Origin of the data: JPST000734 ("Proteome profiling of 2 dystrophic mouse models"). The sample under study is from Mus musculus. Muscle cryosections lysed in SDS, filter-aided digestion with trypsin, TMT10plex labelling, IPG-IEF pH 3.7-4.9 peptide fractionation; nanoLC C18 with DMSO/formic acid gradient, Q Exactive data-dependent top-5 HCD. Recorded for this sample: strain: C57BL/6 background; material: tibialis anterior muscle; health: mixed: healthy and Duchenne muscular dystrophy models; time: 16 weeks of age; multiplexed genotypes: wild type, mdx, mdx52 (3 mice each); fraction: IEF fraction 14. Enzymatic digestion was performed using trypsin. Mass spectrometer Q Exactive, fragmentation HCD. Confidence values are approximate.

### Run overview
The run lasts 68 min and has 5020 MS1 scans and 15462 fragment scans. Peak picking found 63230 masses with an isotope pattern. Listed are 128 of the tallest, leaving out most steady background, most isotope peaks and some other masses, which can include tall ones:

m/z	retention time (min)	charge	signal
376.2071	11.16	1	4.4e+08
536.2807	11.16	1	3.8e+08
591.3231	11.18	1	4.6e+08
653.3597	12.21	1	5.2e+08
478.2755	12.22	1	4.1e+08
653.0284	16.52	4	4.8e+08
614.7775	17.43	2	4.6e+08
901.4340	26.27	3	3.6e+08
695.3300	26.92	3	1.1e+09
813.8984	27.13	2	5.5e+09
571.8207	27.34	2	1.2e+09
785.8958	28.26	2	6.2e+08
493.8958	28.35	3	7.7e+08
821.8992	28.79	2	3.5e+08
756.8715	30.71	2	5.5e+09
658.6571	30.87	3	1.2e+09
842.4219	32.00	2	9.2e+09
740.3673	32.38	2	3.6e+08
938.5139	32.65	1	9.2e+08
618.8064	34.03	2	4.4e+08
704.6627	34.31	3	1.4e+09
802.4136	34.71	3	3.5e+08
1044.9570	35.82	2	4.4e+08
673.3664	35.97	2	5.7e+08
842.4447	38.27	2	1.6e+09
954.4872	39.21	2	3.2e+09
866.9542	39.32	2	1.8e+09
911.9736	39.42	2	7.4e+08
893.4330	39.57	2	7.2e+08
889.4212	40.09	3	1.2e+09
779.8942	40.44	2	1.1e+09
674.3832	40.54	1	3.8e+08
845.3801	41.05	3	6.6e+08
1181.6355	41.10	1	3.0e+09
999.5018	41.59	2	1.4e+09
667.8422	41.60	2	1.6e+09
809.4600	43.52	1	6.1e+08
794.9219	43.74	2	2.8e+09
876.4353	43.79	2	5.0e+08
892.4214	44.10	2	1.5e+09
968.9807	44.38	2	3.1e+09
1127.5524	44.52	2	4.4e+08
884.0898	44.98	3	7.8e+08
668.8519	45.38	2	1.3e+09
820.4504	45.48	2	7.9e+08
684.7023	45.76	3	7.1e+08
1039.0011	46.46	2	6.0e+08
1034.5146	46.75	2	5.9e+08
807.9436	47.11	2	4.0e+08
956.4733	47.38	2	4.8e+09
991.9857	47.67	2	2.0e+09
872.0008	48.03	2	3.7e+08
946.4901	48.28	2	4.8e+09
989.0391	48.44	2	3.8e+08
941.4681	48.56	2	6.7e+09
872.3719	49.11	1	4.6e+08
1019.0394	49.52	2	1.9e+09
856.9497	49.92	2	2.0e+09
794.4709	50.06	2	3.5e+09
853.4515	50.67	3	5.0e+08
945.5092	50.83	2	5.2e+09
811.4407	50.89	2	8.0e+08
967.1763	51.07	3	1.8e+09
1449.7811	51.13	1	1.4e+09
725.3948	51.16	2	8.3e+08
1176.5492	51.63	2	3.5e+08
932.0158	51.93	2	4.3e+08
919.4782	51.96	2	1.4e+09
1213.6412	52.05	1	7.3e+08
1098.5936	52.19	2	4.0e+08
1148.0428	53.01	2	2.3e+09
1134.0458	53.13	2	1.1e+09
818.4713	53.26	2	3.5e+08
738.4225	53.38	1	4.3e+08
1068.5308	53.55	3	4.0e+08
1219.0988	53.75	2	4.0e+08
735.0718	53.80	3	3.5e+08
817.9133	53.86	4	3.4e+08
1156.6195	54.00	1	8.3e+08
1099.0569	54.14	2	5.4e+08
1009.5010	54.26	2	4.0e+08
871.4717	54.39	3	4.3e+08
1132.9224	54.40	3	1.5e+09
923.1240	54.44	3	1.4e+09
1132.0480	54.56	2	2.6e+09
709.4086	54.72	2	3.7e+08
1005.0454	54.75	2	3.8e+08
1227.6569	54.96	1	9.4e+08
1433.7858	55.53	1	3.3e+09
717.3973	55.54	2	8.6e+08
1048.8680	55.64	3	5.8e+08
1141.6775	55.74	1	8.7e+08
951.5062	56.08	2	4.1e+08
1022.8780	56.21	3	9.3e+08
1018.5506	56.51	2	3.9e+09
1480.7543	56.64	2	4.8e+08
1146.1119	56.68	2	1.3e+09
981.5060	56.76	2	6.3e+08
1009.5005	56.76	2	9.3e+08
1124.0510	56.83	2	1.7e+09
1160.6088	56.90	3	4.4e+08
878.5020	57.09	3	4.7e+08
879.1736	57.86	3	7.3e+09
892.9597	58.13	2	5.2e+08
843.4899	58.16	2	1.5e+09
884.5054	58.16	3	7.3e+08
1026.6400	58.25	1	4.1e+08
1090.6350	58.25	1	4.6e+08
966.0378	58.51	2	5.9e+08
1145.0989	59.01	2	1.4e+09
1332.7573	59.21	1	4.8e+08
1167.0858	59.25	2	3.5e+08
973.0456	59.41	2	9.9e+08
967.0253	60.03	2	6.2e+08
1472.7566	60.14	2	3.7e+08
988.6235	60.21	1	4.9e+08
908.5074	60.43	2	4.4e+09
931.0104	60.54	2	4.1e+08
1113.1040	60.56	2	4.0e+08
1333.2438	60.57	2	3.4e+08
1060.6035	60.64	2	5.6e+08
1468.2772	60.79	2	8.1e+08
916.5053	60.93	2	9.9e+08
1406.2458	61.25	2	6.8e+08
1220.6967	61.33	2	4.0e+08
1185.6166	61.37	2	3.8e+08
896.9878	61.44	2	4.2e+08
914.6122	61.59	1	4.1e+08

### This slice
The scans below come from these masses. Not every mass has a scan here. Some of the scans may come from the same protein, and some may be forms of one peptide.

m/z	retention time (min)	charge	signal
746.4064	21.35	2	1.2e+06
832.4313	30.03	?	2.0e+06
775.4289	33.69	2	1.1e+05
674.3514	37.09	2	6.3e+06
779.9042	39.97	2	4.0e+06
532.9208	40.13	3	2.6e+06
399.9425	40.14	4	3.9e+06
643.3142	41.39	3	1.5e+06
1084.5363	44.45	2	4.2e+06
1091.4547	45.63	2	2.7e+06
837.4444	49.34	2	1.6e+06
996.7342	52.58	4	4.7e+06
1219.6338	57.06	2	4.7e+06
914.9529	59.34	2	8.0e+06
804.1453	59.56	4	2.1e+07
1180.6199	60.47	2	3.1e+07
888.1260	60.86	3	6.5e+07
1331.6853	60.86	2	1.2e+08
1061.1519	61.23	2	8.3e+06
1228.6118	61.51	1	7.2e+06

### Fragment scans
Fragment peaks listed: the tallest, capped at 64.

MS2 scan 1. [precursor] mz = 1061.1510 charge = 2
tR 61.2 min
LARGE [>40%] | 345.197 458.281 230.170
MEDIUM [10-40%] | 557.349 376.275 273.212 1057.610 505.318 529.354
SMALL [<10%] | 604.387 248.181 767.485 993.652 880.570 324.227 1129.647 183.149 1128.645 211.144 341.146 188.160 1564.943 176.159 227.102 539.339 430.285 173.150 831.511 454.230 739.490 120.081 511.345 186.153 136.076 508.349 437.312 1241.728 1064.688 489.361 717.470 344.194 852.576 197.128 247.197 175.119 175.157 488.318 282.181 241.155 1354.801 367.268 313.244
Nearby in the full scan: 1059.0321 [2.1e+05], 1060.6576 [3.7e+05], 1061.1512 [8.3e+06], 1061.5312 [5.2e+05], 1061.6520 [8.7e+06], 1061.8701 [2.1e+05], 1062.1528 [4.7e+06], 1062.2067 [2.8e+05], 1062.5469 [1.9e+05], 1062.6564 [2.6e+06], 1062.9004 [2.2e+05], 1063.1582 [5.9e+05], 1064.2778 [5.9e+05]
Call: (tmt)-N(deam)LVPLLLAPENLVEK(tmt) (confidence 99%)
From: Atlastin-2 (Atl2, Q6PA06)
Assigned peaks:
- int. PL-CO, 183.149
- int. VP, 197.128
- int. PL, 211.144
- int. PE, 227.102
- intact tag, 230.170
- int. LAP, 282.181
- int. PLL, 324.227
- int. PEN, 341.146
- b1, 345.197
- y1, 376.275
- a2, 430.285
- int. PLLL, 437.312
- int. PENL, 454.230
- b2, 458.281
- y2, 505.318
- int. PLLLA, 508.349
- a3, 529.354
- b3-H2O, 539.339
- b3, 557.349
- y3, 604.387
- y4, 717.470
- a5, 739.490
- b5, 767.485
- y5, 831.511
- a6, 852.576
- b6, 880.570
- b7, 993.652
- y7, 1057.610
- b8, 1064.688
- y8, 1128.645
- y8 M+1, 1129.647
- y9, 1241.728
- y10, 1354.801
- y12, 1564.943

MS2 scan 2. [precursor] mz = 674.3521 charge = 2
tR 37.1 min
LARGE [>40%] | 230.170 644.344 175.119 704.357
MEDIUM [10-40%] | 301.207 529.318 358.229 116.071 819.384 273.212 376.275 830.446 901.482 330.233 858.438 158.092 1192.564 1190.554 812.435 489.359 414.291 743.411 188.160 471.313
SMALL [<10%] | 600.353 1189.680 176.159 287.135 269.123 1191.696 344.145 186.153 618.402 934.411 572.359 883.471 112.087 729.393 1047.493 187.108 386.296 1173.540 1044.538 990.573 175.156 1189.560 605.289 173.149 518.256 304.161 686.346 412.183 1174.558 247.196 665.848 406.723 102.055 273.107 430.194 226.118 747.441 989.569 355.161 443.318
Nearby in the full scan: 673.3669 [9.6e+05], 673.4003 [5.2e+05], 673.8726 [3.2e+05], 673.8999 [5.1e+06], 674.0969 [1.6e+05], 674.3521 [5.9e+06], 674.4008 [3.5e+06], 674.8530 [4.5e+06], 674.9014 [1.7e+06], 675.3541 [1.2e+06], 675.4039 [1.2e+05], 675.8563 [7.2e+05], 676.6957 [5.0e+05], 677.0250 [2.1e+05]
Call: (tmt)-ALDDVSAE(me)ER (confidence 90%)
From: Obscurin (Obscn, A2AAJ9)
Assigned peaks:
- Imm-E, 102.055
- Imm-R-NH3, 112.087
- y1-NH3, 158.092
- y1, 175.119
- int. VS, 187.108
- intact tag, 230.170
- int. E(me)E, 273.107
- a1, 273.212
- y2-NH3, 287.135
- b1, 301.207
- y2, 304.161
- int. LDD, 344.145
- a2, 386.296
- b2, 414.291
- y3-NH3, 430.194
- y4, 518.256
- b3, 529.318
- y5, 605.289
- b4, 644.344
- y6-H2O, 686.346
- y6, 704.357
- b5, 743.411
- b6-H2O, 812.435
- y7, 819.384
- b6, 830.446
- b7-H2O, 883.471
- b7, 901.482
- y8, 934.411
- b8, 1044.538
- y9, 1047.493

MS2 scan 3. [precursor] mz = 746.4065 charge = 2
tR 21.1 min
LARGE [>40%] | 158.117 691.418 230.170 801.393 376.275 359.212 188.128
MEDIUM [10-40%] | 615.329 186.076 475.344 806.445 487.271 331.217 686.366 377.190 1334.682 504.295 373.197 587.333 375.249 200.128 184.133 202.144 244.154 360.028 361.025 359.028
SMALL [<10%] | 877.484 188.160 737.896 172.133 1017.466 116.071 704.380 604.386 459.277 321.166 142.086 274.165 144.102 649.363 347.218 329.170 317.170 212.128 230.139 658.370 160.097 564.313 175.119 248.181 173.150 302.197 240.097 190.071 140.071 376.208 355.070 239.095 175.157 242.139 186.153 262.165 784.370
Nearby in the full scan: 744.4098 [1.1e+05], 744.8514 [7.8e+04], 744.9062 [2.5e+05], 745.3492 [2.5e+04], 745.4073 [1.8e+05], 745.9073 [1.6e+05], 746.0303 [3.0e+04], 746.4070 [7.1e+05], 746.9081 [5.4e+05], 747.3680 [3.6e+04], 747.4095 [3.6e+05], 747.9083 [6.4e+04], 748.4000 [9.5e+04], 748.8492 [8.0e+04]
Call: (tmt)-EQQAN(deam)SEVK(tmt) (confidence 99%)
From: Obscurin (Obscn, A2AAJ9)
Assigned peaks:
- intact tag, 230.170
- a1, 331.217
- b1, 359.212
- y1, 376.275
- a2, 459.277
- y2, 475.344
- b2, 487.271
- a3, 587.333
- y3, 604.386
- b3, 615.329
- a4, 658.370
- b4, 686.366
- y4, 691.418
- p-NH3^2+, 737.896
- b5-NH3, 784.370
- b5, 801.393
- y5, 806.445
- y6, 877.484
- b7, 1017.466

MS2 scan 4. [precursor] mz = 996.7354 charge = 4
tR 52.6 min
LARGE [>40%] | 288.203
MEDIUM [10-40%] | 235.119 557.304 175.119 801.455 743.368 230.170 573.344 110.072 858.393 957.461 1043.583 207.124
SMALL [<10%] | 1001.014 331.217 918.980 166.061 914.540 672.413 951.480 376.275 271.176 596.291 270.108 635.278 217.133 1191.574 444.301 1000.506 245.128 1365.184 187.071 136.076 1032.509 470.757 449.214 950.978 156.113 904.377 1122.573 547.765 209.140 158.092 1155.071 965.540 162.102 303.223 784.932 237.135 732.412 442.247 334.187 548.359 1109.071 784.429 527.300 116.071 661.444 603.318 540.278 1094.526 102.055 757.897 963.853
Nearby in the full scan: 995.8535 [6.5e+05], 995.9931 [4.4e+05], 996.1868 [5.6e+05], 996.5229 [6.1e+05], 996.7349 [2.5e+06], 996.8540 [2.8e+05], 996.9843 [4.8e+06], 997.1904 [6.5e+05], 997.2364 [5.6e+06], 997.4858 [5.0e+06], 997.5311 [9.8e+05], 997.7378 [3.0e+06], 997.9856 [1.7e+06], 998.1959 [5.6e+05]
Call: (tmt)-TLEVEIEPGVRDGM(ox)EYPFIGEGEPHVDGEPGDLR (confidence 99%)
From: DnaJ homolog subfamily B member 11 (Dnajb11, Q99KV1)
Assigned peaks:
- Imm-E, 102.055
- Imm-H, 110.072
- Imm-Y, 136.076
- y1-NH3, 158.092
- y1, 175.119
- int. GE, 187.071
- int. PH-CO, 207.124
- int. HV-CO, 209.140
- int. PF-CO, 217.133
- intact tag, 230.170
- int. PH, 235.119
- int. HV, 237.135
- int. PF, 245.128
- int. PGD, 270.108
- y2-NH3, 271.176
- y2, 288.203
- a1, 303.223
- b1, 331.217
- int. PHV, 334.187
- b2, 444.301
- int. PHVD, 449.214
- y5-NH3, 540.278
- y10^2+, 547.765
- y5, 557.304
- b3, 573.344
- y11^2+, 596.291
- int. PHVDGE, 635.278
- b4, 672.413
- y7, 743.368
- b12^2+, 784.429
- b12^2+ M+1, 784.932
- b5, 801.455
- y8, 858.393
- b6, 914.540
- b15^2+, 950.978
- b15^2+ M+1, 951.480
- y9, 957.461
- b16^2+, 1032.509
- b7, 1043.583
- y10, 1094.526
- y11, 1191.574

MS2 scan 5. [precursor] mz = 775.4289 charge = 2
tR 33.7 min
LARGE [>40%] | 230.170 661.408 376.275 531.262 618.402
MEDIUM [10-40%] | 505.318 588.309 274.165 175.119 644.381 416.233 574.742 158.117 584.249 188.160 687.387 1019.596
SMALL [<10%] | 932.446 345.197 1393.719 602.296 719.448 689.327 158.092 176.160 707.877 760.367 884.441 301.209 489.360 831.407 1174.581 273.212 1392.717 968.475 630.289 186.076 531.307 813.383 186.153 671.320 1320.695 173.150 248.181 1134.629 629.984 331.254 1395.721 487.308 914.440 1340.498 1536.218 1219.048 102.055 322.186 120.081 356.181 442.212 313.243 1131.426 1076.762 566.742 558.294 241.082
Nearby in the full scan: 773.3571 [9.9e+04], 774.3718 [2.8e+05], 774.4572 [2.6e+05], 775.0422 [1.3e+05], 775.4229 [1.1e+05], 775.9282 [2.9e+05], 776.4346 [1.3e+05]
Call: (tmt)-ADDASAATIEK(tmt) (confidence 99%)
From: WW domain-binding protein 11 (Wbp11, Q923D5)
Assigned peaks:
- Imm-E, 102.055
- intact tag, 230.170
- a1, 273.212
- b1, 301.209
- y1, 376.275
- b2, 416.233
- y2-H2O, 487.308
- y2, 505.318
- b3, 531.262
- b4, 602.296
- y3, 618.402
- b5-H2O, 671.320
- b5, 689.327
- y4, 719.448
- b6, 760.367
- b7-H2O, 813.383
- b7, 831.407
- b8-H2O, 914.440
- b8, 932.446
- y8, 1019.596
- y9, 1134.629
- b10, 1174.581

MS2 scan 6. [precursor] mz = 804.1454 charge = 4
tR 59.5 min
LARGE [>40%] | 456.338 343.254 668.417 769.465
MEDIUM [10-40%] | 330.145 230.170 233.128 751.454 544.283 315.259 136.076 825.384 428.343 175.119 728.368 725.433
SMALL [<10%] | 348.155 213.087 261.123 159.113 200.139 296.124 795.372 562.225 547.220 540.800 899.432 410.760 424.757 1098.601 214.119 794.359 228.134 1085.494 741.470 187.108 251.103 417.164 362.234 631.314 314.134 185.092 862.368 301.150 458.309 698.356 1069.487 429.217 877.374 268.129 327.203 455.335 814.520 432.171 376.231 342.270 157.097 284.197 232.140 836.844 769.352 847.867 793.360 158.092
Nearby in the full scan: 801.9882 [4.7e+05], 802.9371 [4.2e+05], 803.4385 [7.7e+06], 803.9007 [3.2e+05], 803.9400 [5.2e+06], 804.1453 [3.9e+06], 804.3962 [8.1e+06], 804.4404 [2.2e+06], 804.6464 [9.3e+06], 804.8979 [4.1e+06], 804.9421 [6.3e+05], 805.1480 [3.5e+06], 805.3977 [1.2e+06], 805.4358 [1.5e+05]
Call: (tmt)-LIPDTPYSVNIVALYSDGEGNPSPSQGR with a calcium ion in place of two protons (+37.947 Da); the site is not settled (confidence 40%)
From: Collagen alpha-1(XII) chain (Col12a1, Q60847), if the peptide is right
Assigned peaks:
- Imm-Y, 136.076
- int. PS-CO, 157.097
- y1-NH3, 158.092
- int. SV-CO, 159.113
- y1, 175.119
- int. PS, 185.092
- int. SV, 187.108
- int. NI-CO, 200.139
- int. PD, 213.087
- int. VN, 214.119
- int. NI, 228.134
- intact tag, 230.170
- y2, 232.140
- int. PY-CO, 233.128
- int. YS, 251.103
- int. PY, 261.123
- int. IVA, 284.197
- int. PDT-H2O, 296.124
- int. SVN, 301.150
- int. PDT, 314.134
- a1, 315.259
- int. VNI, 327.203
- int. PYS-H2O, 330.145
- b1, 343.254
- int. PYS, 348.155
- a2, 428.343
- y4-H2O, 429.217
- b2, 456.338
- y5, 544.283
- y11^2+, 562.225
- y6, 631.314
- b4, 668.417
- y7, 728.368
- a5, 741.470
- b5-H2O, 751.454
- b5, 769.465
- y8-NH3, 825.384
- y16^2+, 836.844
- y17-H2O^2+, 877.374
- y9, 899.432
- b8-H2O, 1098.601

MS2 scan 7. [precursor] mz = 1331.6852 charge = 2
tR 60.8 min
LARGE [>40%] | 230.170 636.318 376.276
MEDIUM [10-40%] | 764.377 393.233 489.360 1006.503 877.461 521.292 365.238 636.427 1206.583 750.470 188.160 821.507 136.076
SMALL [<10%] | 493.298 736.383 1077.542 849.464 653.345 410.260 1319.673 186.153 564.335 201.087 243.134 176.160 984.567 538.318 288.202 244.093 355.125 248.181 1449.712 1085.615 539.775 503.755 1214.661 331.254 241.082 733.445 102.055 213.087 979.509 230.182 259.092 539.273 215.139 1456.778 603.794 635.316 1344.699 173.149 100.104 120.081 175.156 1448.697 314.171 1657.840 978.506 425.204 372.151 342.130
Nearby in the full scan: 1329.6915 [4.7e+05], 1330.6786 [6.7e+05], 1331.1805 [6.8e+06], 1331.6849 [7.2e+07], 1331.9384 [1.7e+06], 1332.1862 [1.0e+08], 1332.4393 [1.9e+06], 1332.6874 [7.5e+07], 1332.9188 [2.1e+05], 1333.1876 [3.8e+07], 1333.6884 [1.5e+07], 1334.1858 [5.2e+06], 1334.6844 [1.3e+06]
Call: (tmt)-YQDQLEAEIEETYANFIK(tmt) (confidence 99%)
From: Atlastin-2 (Atl2, Q6PA06)
Assigned peaks:
- Imm-E, 102.055
- Imm-F, 120.081
- Imm-Y, 136.076
- int. EA, 201.087
- int. LE-CO, 215.139
- intact tag, 230.170
- int. EE-H2O, 241.082
- int. LE, 243.134
- int. QD, 244.093
- int. EE, 259.092
- int. LEA, 314.171
- a1, 365.238
- int. QDQ, 372.151
- y1, 376.276
- b1, 393.233
- y2, 489.360
- a2, 493.298
- b2, 521.292
- b3, 636.318
- y3, 636.427
- y4-NH3, 733.445
- a4, 736.383
- y4, 750.470
- b4, 764.377
- y5, 821.507
- a5, 849.464
- b5, 877.461
- a6, 978.506
- y6, 984.567
- b6, 1006.503
- b7, 1077.542
- y7, 1085.615
- b8, 1206.583
- y8, 1214.661
- b9, 1319.673
- b10, 1448.697
- y10, 1456.778

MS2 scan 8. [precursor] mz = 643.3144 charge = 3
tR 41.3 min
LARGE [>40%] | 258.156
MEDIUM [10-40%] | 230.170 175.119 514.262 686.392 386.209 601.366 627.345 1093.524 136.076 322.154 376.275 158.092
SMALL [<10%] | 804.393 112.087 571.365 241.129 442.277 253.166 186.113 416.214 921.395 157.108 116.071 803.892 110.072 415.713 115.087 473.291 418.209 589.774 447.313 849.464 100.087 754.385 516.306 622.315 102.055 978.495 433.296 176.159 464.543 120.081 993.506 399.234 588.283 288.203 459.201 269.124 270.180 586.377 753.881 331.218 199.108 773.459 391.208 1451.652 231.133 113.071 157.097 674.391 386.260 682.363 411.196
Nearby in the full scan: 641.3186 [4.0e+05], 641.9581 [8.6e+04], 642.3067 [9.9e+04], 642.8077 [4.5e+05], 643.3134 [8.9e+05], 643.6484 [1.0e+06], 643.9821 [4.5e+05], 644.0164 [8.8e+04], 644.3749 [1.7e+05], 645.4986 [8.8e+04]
Call: (tmt)-LK(succ)DYEDLREDM(ox)R (confidence 90%)
From: Laminin subunit gamma-1 (Lamc1, P02468)
Assigned peaks:
- Imm-E, 102.055
- Imm-R-NH3, 112.087
- Imm-Y, 136.076
- y1-H2O, 157.108
- y1-NH3, 158.092
- y1, 175.119
- intact tag, 230.170
- y2-CH4SO, 258.156
- y2, 322.154
- y6-CH4SO^2+, 386.209
- int. LRE, 399.234
- y6^2+, 418.209
- int. EDLR, 514.262
- b2, 571.365
- b3, 686.392
- b10^2+, 803.892
- b5, 978.495
- b6, 1093.524

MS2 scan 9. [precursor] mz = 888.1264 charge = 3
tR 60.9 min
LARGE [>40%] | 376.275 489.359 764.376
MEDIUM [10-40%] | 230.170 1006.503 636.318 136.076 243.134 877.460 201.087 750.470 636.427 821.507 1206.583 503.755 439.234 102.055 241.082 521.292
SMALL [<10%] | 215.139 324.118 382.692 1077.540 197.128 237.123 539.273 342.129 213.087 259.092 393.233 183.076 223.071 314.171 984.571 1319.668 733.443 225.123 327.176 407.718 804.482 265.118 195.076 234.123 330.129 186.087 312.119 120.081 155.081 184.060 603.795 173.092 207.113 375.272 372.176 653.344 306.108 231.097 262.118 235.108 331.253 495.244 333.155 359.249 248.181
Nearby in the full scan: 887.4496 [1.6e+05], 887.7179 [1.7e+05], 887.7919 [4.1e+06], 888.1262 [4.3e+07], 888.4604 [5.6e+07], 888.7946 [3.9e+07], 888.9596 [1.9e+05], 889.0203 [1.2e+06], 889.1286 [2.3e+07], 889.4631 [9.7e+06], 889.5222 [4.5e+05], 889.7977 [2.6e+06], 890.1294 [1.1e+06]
The same neutral mass as scan 7, at another charge and at about the same time. Shared peaks include that scan's b8, b9, y1, y2, y3, y4, y5 and y6.
Call: (tmt)-YQDQLEAEIEETYANFIK(tmt) (confidence 99%)
From: Atlastin-2 (Atl2, Q6PA06)
Assigned peaks:
- Imm-E, 102.055
- Imm-F, 120.081
- Imm-Y, 136.076
- int. EA-CO, 173.092
- int. EA-H2O, 183.076
- int. AN, 186.087
- int. EA, 201.087
- int. YA-CO, 207.113
- int. ET-H2O, 213.087
- int. LE-CO, 215.139
- int. LE-H2O, 225.123
- intact tag, 230.170
- int. ET, 231.097
- int. NF-CO, 234.123
- int. YA, 235.108
- int. TY-CO, 237.123
- int. EE-H2O, 241.082
- int. LE, 243.134
- int. EE, 259.092
- int. NF, 262.118
- int. TY, 265.118
- int. EAE-H2O, 312.119
- int. LEA, 314.171
- int. EAE, 330.129
- int. ANF, 333.155
- y1-NH3, 359.249
- int. EIE, 372.176
- y1, 376.275
- b1, 393.233
- y2, 489.359
- b2, 521.292
- b3, 636.318
- y3, 636.427
- y4-NH3, 733.443
- y4, 750.470
- b4, 764.376
- y5-NH3, 804.482
- y5, 821.507
- b5, 877.460
- y6, 984.571
- b6, 1006.503
- b7, 1077.540
- b8, 1206.583
- b9, 1319.668

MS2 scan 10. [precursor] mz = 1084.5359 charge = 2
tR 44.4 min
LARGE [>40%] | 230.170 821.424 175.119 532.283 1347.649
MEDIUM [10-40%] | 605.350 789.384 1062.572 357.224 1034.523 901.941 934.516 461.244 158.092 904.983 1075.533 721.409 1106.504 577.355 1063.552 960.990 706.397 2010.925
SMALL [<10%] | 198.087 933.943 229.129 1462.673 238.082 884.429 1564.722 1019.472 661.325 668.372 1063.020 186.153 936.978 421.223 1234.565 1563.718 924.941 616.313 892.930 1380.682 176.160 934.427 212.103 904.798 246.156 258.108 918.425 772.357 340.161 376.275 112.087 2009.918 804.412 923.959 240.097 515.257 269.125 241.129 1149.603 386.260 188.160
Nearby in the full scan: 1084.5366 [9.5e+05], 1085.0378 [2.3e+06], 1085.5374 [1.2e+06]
Call: (tmt)-FK(succ)TDLQSTEQEAGGTAR (confidence 90%)
From: Obscurin (Obscn, A2AAJ9)
Assigned peaks:
- Imm-R-NH3, 112.087
- y1-NH3, 158.092
- y1, 175.119
- y2-NH3, 229.129
- intact tag, 230.170
- int. EQ-H2O, 240.097
- y2, 246.156
- int. EQ, 258.108
- y5, 461.244
- y6-NH3, 515.257
- y6, 532.283
- a2, 577.355
- b2, 605.350
- y7, 661.325
- b3, 706.397
- y8-NH3, 772.357
- y8, 789.384
- b4, 821.424
- y9, 918.425
- b5, 934.516
- y10, 1019.472
- b6, 1062.572
- p-H2O^2+, 1075.533
- y11, 1106.504
- b7, 1149.603
- y12, 1234.565
- y13, 1347.649
- y14, 1462.673
- y15, 1563.718
- y15 M+1, 1564.722

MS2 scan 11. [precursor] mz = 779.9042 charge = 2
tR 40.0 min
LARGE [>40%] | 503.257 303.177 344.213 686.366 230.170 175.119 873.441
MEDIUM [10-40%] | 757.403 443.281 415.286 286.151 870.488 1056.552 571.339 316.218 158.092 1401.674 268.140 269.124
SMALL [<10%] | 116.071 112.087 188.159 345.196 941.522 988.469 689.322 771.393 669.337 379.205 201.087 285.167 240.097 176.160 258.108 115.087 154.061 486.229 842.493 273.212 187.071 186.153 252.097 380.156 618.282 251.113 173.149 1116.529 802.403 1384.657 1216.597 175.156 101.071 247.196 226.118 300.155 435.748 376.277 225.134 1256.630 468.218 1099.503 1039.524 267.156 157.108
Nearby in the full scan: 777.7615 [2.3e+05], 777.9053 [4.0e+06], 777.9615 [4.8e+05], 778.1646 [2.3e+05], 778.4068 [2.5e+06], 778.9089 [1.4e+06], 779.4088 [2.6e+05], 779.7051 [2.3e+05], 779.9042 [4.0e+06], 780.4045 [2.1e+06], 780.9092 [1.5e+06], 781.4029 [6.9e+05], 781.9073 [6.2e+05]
Call: (tmt)-NVQDAIADAEQR (confidence 99%)
From: Keratin, type II cytoskeletal 2 epidermal (KRT2, P35908, Homo sapiens) (or a close relative), a common contaminant
Assigned peaks:
- Imm-Q, 101.071
- Imm-R-NH3, 112.087
- y1-H2O, 157.108
- y1-NH3, 158.092
- y1, 175.119
- int. DA, 187.071
- int. AE, 201.087
- intact tag, 230.170
- int. EQ-H2O, 240.097
- int. EQ, 258.108
- y2-H2O, 285.167
- y2-NH3, 286.151
- int. DAI, 300.155
- y2, 303.177
- a1, 316.218
- b1, 344.213
- a2, 415.286
- b2, 443.281
- y4-NH3, 486.229
- y4, 503.257
- b3, 571.339
- y5, 618.282
- b4-NH3, 669.337
- b4, 686.366
- y6, 689.322
- b5, 757.403
- p-NH3^2+, 771.393
- y7, 802.403
- a6, 842.493
- b6, 870.488
- y8, 873.441
- b7, 941.522
- y9, 988.469
- b8-NH3, 1039.524
- b8, 1056.552
- y10-NH3, 1099.503
- y10, 1116.529
- b10, 1256.630

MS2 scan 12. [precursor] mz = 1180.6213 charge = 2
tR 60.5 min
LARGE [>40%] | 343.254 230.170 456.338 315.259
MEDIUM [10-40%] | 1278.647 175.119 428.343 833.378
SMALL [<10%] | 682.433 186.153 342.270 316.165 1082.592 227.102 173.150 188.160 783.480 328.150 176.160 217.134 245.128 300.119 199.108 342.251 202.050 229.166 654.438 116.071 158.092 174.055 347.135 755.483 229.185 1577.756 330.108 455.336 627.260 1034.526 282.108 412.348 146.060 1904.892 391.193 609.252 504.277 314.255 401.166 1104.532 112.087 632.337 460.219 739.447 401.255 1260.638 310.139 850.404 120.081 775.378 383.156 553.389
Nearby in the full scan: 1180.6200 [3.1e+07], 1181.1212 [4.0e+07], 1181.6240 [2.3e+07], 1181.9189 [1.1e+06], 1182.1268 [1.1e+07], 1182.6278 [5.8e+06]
Call: (tmt)-LLPETPSDPFAIW(diox)QITDR (confidence 90%)
From: Collagen alpha-1(XII) chain (Col12a1, Q60847)
Assigned peaks:
- Imm-R-NH3, 112.087
- Imm-F, 120.081
- y1-NH3, 158.092
- y1, 175.119
- int. TP, 199.108
- int. PF-CO, 217.134
- int. PE, 227.102
- intact tag, 230.170
- int. PF, 245.128
- int. PSD-H2O, 282.108
- int. PSD, 300.119
- int. PET-H2O, 310.139
- a1, 315.259
- int. PFA, 316.165
- int. PET, 328.150
- b1, 343.254
- int. W(diox)Q, 347.135
- y3, 391.193
- int. TPSD, 401.166
- a2, 428.343
- b2, 456.338
- int. IW(diox)Q, 460.219
- y4, 504.277
- b3, 553.389
- int. PETPSD, 627.260
- y5, 632.337
- a4, 654.438
- b4, 682.433
- a5, 755.483
- int. PFAIW(diox)Q, 775.378
- b5, 783.480
- y6-NH3, 833.378
- y6, 850.404
- y8, 1034.526
- b8, 1082.592
- y10-H2O, 1260.638
- y10, 1278.647
- y13, 1577.756
- y16, 1904.892

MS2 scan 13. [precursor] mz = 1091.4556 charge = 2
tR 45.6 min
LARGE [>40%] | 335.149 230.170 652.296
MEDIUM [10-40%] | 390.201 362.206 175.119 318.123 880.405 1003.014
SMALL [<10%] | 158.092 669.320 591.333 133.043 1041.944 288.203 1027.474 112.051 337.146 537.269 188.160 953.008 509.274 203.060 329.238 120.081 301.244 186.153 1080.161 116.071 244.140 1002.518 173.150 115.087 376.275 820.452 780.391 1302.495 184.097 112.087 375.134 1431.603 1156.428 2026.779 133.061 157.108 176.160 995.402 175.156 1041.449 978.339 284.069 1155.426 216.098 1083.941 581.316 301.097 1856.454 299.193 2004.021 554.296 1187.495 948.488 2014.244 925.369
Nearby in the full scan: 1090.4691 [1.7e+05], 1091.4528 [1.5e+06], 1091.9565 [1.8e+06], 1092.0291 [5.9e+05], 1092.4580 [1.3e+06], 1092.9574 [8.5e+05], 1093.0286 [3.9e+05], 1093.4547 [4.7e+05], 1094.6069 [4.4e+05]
Call: (tmt)-C(cam)FDK(succ)FC(cam)ANTC(cam)VDC(cam)R (confidence 90%)
From: Four and a half LIM domains protein 1 (Fhl1, P97447)
Assigned peaks:
- Imm-R-NH3, 112.087
- Imm-F, 120.081
- Imm-C(cam), 133.043
- y1-H2O, 157.108
- y1-NH3, 158.092
- y1, 175.119
- int. NT, 216.098
- intact tag, 230.170
- y2-NH3, 318.123
- y2, 335.149
- a1, 362.206
- int. C(cam)VD, 375.134
- b1, 390.201
- a2, 509.274
- b2, 537.269
- b3, 652.296
- b4, 880.405
- y8, 995.402
- b5, 1027.474
- y9, 1155.426
- y9 M+1, 1156.428
- b6, 1187.495
- y10, 1302.495

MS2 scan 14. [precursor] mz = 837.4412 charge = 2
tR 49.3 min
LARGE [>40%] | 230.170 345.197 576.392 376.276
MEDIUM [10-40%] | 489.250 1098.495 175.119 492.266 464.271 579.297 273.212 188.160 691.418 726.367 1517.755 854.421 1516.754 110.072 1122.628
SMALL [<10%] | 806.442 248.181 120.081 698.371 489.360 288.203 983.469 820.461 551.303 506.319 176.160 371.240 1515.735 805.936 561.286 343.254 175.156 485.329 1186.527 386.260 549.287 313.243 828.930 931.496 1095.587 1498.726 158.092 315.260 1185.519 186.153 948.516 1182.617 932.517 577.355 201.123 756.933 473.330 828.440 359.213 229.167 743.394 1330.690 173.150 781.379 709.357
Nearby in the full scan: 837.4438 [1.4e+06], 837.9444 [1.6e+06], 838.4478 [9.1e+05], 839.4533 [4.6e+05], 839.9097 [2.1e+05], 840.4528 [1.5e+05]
Call: (tmt)-DFSFQEDSLK(tmt) (confidence 99%)
From: Utrophin (Utrn, E9Q6R7)
Assigned peaks:
- Imm-F, 120.081
- int. SL, 201.123
- intact tag, 230.170
- b1, 345.197
- y1, 376.276
- a2, 464.271
- y2, 489.360
- b2, 492.266
- a3, 551.303
- b3-H2O, 561.286
- y3, 576.392
- b3, 579.297
- y4, 691.418
- a4, 698.371
- b4, 726.367
- y5, 820.461
- p-H2O^2+, 828.440
- p-NH3^2+, 828.930
- b5, 854.421
- y6-NH3, 931.496
- y6, 948.516
- b6, 983.469
- y7, 1095.587
- b7, 1098.495
- y8, 1182.617
- b8, 1185.519
- b8 M+1, 1186.527

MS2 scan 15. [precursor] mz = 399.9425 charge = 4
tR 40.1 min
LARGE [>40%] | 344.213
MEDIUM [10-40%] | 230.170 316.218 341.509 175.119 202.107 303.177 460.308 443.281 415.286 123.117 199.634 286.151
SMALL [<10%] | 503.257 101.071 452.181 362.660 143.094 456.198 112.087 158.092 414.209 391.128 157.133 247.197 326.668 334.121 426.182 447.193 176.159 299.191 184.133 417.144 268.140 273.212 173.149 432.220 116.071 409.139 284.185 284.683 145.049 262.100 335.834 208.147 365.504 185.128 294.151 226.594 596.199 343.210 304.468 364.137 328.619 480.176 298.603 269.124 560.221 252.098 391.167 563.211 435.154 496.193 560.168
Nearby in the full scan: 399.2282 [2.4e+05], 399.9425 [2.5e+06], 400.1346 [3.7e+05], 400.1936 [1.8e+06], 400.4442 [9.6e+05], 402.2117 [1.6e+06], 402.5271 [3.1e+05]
Compared with scan 11, this peptide measures about 37.95 Da heavier. Shared peaks include scan 11's b1, b2, y1, y2 and y4.
Call: (tmt)-NVQDAIADAEQR + a calcium ion in place of two protons (+37.947 Da) (site open) (confidence 90%)
From: Keratin, type II cytoskeletal 2 epidermal (KRT2, P35908, Homo sapiens) (or a close relative), a common contaminant
Assigned peaks:
- Imm-Q, 101.071
- Imm-R-NH3, 112.087
- int. AI-CO, 157.133
- y1-NH3, 158.092
- y1, 175.119
- int. AI, 185.128
- intact tag, 230.170
- y2-NH3, 286.151
- y2, 303.177
- a1, 316.218
- y5^2+, 328.619
- b1, 344.213
- y6^2+, 364.137
- int. AIAD(ca), 409.139
- y3-H2O, 414.209
- a2, 415.286
- y3, 432.220
- b2, 443.281
- y8-H2O^2+, 447.193
- y8^2+, 456.198
- y4, 503.257

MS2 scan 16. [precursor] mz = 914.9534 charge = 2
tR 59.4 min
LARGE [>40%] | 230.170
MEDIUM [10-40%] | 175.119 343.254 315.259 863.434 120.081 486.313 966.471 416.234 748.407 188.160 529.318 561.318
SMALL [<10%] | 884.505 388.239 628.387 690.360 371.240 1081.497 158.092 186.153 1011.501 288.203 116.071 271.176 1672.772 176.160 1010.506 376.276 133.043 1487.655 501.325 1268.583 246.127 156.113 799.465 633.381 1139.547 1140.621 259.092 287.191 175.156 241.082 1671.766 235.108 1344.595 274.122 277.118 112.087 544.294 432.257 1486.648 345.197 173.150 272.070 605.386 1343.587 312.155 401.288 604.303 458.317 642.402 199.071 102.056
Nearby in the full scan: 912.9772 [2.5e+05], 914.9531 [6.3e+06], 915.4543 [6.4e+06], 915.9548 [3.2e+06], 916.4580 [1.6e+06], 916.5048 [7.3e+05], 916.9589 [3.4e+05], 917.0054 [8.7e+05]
Call: (tmt)-IE(me)FDDFEEC(cam)LLR (confidence 90%)
From: NADH dehydrogenase [ubiquinone] iron-sulfur protein 5 (Ndufs5, Q99LY9)
Assigned peaks:
- Imm-E, 102.056
- Imm-R-NH3, 112.087
- Imm-F, 120.081
- Imm-C(cam), 133.043
- y1-NH3, 158.092
- y1, 175.119
- intact tag, 230.170
- int. EE-H2O, 241.082
- int. C(cam)L-CO, 246.127
- int. EE, 259.092
- y2-NH3, 271.176
- int. C(cam)L, 274.122
- int. FE, 277.118
- y2, 288.203
- a1, 315.259
- b1, 343.254
- y3, 401.288
- a2, 458.317
- b2, 486.313
- y4-NH3, 544.294
- y4, 561.318
- a3, 605.386
- b3, 633.381
- y5, 690.360
- b4, 748.407
- b5, 863.434
- y7, 966.471
- b6, 1010.506
- b6 M+1, 1011.501
- y8, 1081.497
- b7, 1139.547
- b8, 1268.583
- y10, 1343.587
- y10 M+1, 1344.595
- y11, 1486.648
- y11 M+1, 1487.655

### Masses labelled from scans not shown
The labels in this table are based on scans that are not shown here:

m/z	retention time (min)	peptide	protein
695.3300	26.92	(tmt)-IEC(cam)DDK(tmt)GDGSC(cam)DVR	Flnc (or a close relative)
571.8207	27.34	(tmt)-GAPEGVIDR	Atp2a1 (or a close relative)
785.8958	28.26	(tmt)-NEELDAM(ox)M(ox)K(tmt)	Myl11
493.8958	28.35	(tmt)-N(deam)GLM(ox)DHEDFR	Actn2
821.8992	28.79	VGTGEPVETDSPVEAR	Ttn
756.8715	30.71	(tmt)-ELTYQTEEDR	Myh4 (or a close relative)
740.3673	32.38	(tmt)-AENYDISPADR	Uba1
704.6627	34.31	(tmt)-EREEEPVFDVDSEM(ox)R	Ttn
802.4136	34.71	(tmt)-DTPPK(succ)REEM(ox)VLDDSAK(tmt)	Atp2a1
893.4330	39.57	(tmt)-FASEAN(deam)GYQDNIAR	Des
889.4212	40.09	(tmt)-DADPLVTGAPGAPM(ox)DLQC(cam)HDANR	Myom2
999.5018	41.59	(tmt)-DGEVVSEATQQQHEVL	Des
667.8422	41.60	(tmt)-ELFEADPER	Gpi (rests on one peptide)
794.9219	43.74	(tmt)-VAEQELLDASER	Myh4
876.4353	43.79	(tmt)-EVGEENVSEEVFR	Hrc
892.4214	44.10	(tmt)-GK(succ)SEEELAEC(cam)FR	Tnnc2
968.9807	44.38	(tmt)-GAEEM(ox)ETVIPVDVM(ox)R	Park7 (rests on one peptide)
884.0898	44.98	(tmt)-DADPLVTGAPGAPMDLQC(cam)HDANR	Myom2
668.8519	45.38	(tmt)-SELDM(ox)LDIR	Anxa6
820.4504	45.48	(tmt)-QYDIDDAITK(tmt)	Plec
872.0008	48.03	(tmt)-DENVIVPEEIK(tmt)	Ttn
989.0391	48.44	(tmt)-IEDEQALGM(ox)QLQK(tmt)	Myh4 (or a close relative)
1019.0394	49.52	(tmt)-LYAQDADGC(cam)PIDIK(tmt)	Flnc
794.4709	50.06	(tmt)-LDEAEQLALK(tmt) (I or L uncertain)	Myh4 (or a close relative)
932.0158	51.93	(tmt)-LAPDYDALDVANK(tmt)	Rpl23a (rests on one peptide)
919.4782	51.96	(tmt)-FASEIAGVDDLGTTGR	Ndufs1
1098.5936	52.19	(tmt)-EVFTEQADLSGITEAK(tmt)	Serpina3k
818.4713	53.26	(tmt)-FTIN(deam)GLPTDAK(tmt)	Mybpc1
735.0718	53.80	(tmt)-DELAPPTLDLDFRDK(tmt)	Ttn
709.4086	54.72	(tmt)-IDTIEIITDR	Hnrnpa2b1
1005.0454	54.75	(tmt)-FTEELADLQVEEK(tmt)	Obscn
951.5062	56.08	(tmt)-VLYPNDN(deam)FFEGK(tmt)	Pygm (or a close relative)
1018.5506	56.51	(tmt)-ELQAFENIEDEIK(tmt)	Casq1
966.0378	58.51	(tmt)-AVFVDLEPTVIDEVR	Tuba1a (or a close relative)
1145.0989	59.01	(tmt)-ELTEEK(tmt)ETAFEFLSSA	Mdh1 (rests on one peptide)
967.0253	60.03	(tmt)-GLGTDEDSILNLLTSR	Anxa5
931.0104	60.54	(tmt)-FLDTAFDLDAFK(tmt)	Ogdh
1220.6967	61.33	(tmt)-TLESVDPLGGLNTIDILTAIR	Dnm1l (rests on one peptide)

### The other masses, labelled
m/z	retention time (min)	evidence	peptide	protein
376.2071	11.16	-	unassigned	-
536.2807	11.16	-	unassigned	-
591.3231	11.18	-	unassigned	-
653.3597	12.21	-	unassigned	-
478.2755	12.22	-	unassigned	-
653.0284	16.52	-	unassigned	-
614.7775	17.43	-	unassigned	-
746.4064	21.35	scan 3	(tmt)-EQQAN(deam)SEVK(tmt)	Obscn
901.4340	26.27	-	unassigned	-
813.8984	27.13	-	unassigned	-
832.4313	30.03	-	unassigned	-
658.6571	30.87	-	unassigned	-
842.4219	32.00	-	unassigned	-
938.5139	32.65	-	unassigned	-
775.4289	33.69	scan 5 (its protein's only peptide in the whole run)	(tmt)-ADDASAATIEK(tmt)	Wbp11 (rests on one peptide)
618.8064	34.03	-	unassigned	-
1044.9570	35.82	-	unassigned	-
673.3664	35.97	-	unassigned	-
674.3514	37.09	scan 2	(tmt)-ALDDVSAE(me)ER	Obscn
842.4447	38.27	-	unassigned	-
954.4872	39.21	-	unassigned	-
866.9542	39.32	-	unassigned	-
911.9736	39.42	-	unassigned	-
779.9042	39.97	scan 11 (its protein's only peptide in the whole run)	(tmt)-NVQDAIADAEQR	KRT2 of Homo sapiens (or a close relative), a contaminant (rests on one peptide)
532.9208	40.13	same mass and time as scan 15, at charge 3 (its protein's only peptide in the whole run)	(tmt)-NVQDAIADAEQR + a calcium ion in place of two protons (+37.947 Da) (site open)	KRT2 of Homo sapiens (or a close relative), a contaminant (rests on one peptide)
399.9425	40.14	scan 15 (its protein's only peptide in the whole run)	(tmt)-NVQDAIADAEQR, carrying a calcium ion in place of two protons (+37.947 Da) at an undetermined site	KRT2 of Homo sapiens (or a close relative), a contaminant (rests on one peptide)
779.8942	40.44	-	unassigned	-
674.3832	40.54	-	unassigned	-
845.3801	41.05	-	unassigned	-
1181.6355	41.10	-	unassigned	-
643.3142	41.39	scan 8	(tmt)-LK(succ)DYEDLREDM(ox)R	Lamc1
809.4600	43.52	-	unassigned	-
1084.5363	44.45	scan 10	(tmt)-FK(succ)TDLQSTEQEAGGTAR	Obscn
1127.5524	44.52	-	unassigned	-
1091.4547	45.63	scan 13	(tmt)-C(cam)FDK(succ)FC(cam)ANTC(cam)VDC(cam)R	Fhl1
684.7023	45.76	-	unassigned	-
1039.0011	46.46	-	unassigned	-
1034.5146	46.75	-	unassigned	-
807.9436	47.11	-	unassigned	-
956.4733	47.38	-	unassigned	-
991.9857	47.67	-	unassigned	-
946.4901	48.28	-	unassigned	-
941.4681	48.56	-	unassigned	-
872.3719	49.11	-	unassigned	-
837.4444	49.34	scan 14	(tmt)-DFSFQEDSLK(tmt)	Utrn
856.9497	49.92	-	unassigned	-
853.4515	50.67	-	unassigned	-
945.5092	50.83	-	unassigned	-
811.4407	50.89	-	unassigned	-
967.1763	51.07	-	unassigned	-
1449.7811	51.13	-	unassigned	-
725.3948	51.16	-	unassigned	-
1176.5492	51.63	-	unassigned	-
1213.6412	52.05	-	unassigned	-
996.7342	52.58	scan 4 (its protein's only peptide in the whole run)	(tmt)-TLEVEIEPGVRDGM(ox)EYPFIGEGEPHVDGEPGDLR	Dnajb11 (rests on one peptide)
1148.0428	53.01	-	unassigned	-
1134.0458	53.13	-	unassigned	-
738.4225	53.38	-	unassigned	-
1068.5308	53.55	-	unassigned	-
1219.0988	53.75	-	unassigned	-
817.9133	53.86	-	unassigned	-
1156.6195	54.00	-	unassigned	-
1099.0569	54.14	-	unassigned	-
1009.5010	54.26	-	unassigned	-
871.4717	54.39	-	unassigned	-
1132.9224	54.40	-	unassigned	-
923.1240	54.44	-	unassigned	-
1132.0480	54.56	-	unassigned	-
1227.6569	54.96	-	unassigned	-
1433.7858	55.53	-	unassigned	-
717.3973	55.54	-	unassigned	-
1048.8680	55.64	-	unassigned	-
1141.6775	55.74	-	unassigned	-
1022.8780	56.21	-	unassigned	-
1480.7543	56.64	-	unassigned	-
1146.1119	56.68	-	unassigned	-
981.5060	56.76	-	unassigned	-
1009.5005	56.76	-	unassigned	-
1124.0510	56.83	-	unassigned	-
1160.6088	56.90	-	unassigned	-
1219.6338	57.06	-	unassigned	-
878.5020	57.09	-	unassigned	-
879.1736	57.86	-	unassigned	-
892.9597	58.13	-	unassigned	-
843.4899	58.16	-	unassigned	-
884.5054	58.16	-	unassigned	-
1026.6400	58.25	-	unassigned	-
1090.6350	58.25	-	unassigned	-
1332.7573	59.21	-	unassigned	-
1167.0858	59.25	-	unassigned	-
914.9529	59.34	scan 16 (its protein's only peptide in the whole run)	(tmt)-IE(me)FDDFEEC(cam)LLR	Ndufs5 (rests on one peptide)
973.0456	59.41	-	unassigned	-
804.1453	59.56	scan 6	(tmt)-LIPDTPYSVNIVALYSDGEGNPSPSQGR + a calcium ion in place of two protons (+37.947 Da) (site open) (only a guess)	Col12a1, if the peptide is right
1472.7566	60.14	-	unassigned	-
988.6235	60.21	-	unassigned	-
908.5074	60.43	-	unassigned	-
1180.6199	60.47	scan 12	(tmt)-LLPETPSDPFAIW(diox)QITDR	Col12a1
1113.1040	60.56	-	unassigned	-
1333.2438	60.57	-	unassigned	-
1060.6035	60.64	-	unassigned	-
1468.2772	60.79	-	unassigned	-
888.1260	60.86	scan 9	(tmt)-YQDQLEAEIEETYANFIK(tmt)	Atl2
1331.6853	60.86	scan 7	(tmt)-YQDQLEAEIEETYANFIK(tmt)	Atl2
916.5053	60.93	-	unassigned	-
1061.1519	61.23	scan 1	(tmt)-N(deam)LVPLLLAPENLVEK(tmt)	Atl2
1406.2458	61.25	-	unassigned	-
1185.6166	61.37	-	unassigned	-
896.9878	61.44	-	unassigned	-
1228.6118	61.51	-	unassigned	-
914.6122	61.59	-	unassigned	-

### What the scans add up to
- Scans 1, 7 and 9: 2 peptides of Atlastin-2 (Atl2, Q6PA06). These scans cover residues 326-340 and 444-461 of its 583 residues.
- Scans 2, 3 and 10: 3 peptides of Obscurin (Obscn, A2AAJ9). These scans cover residues 1510-1518, 3084-3093 and 5015-5031 of its 8886 residues.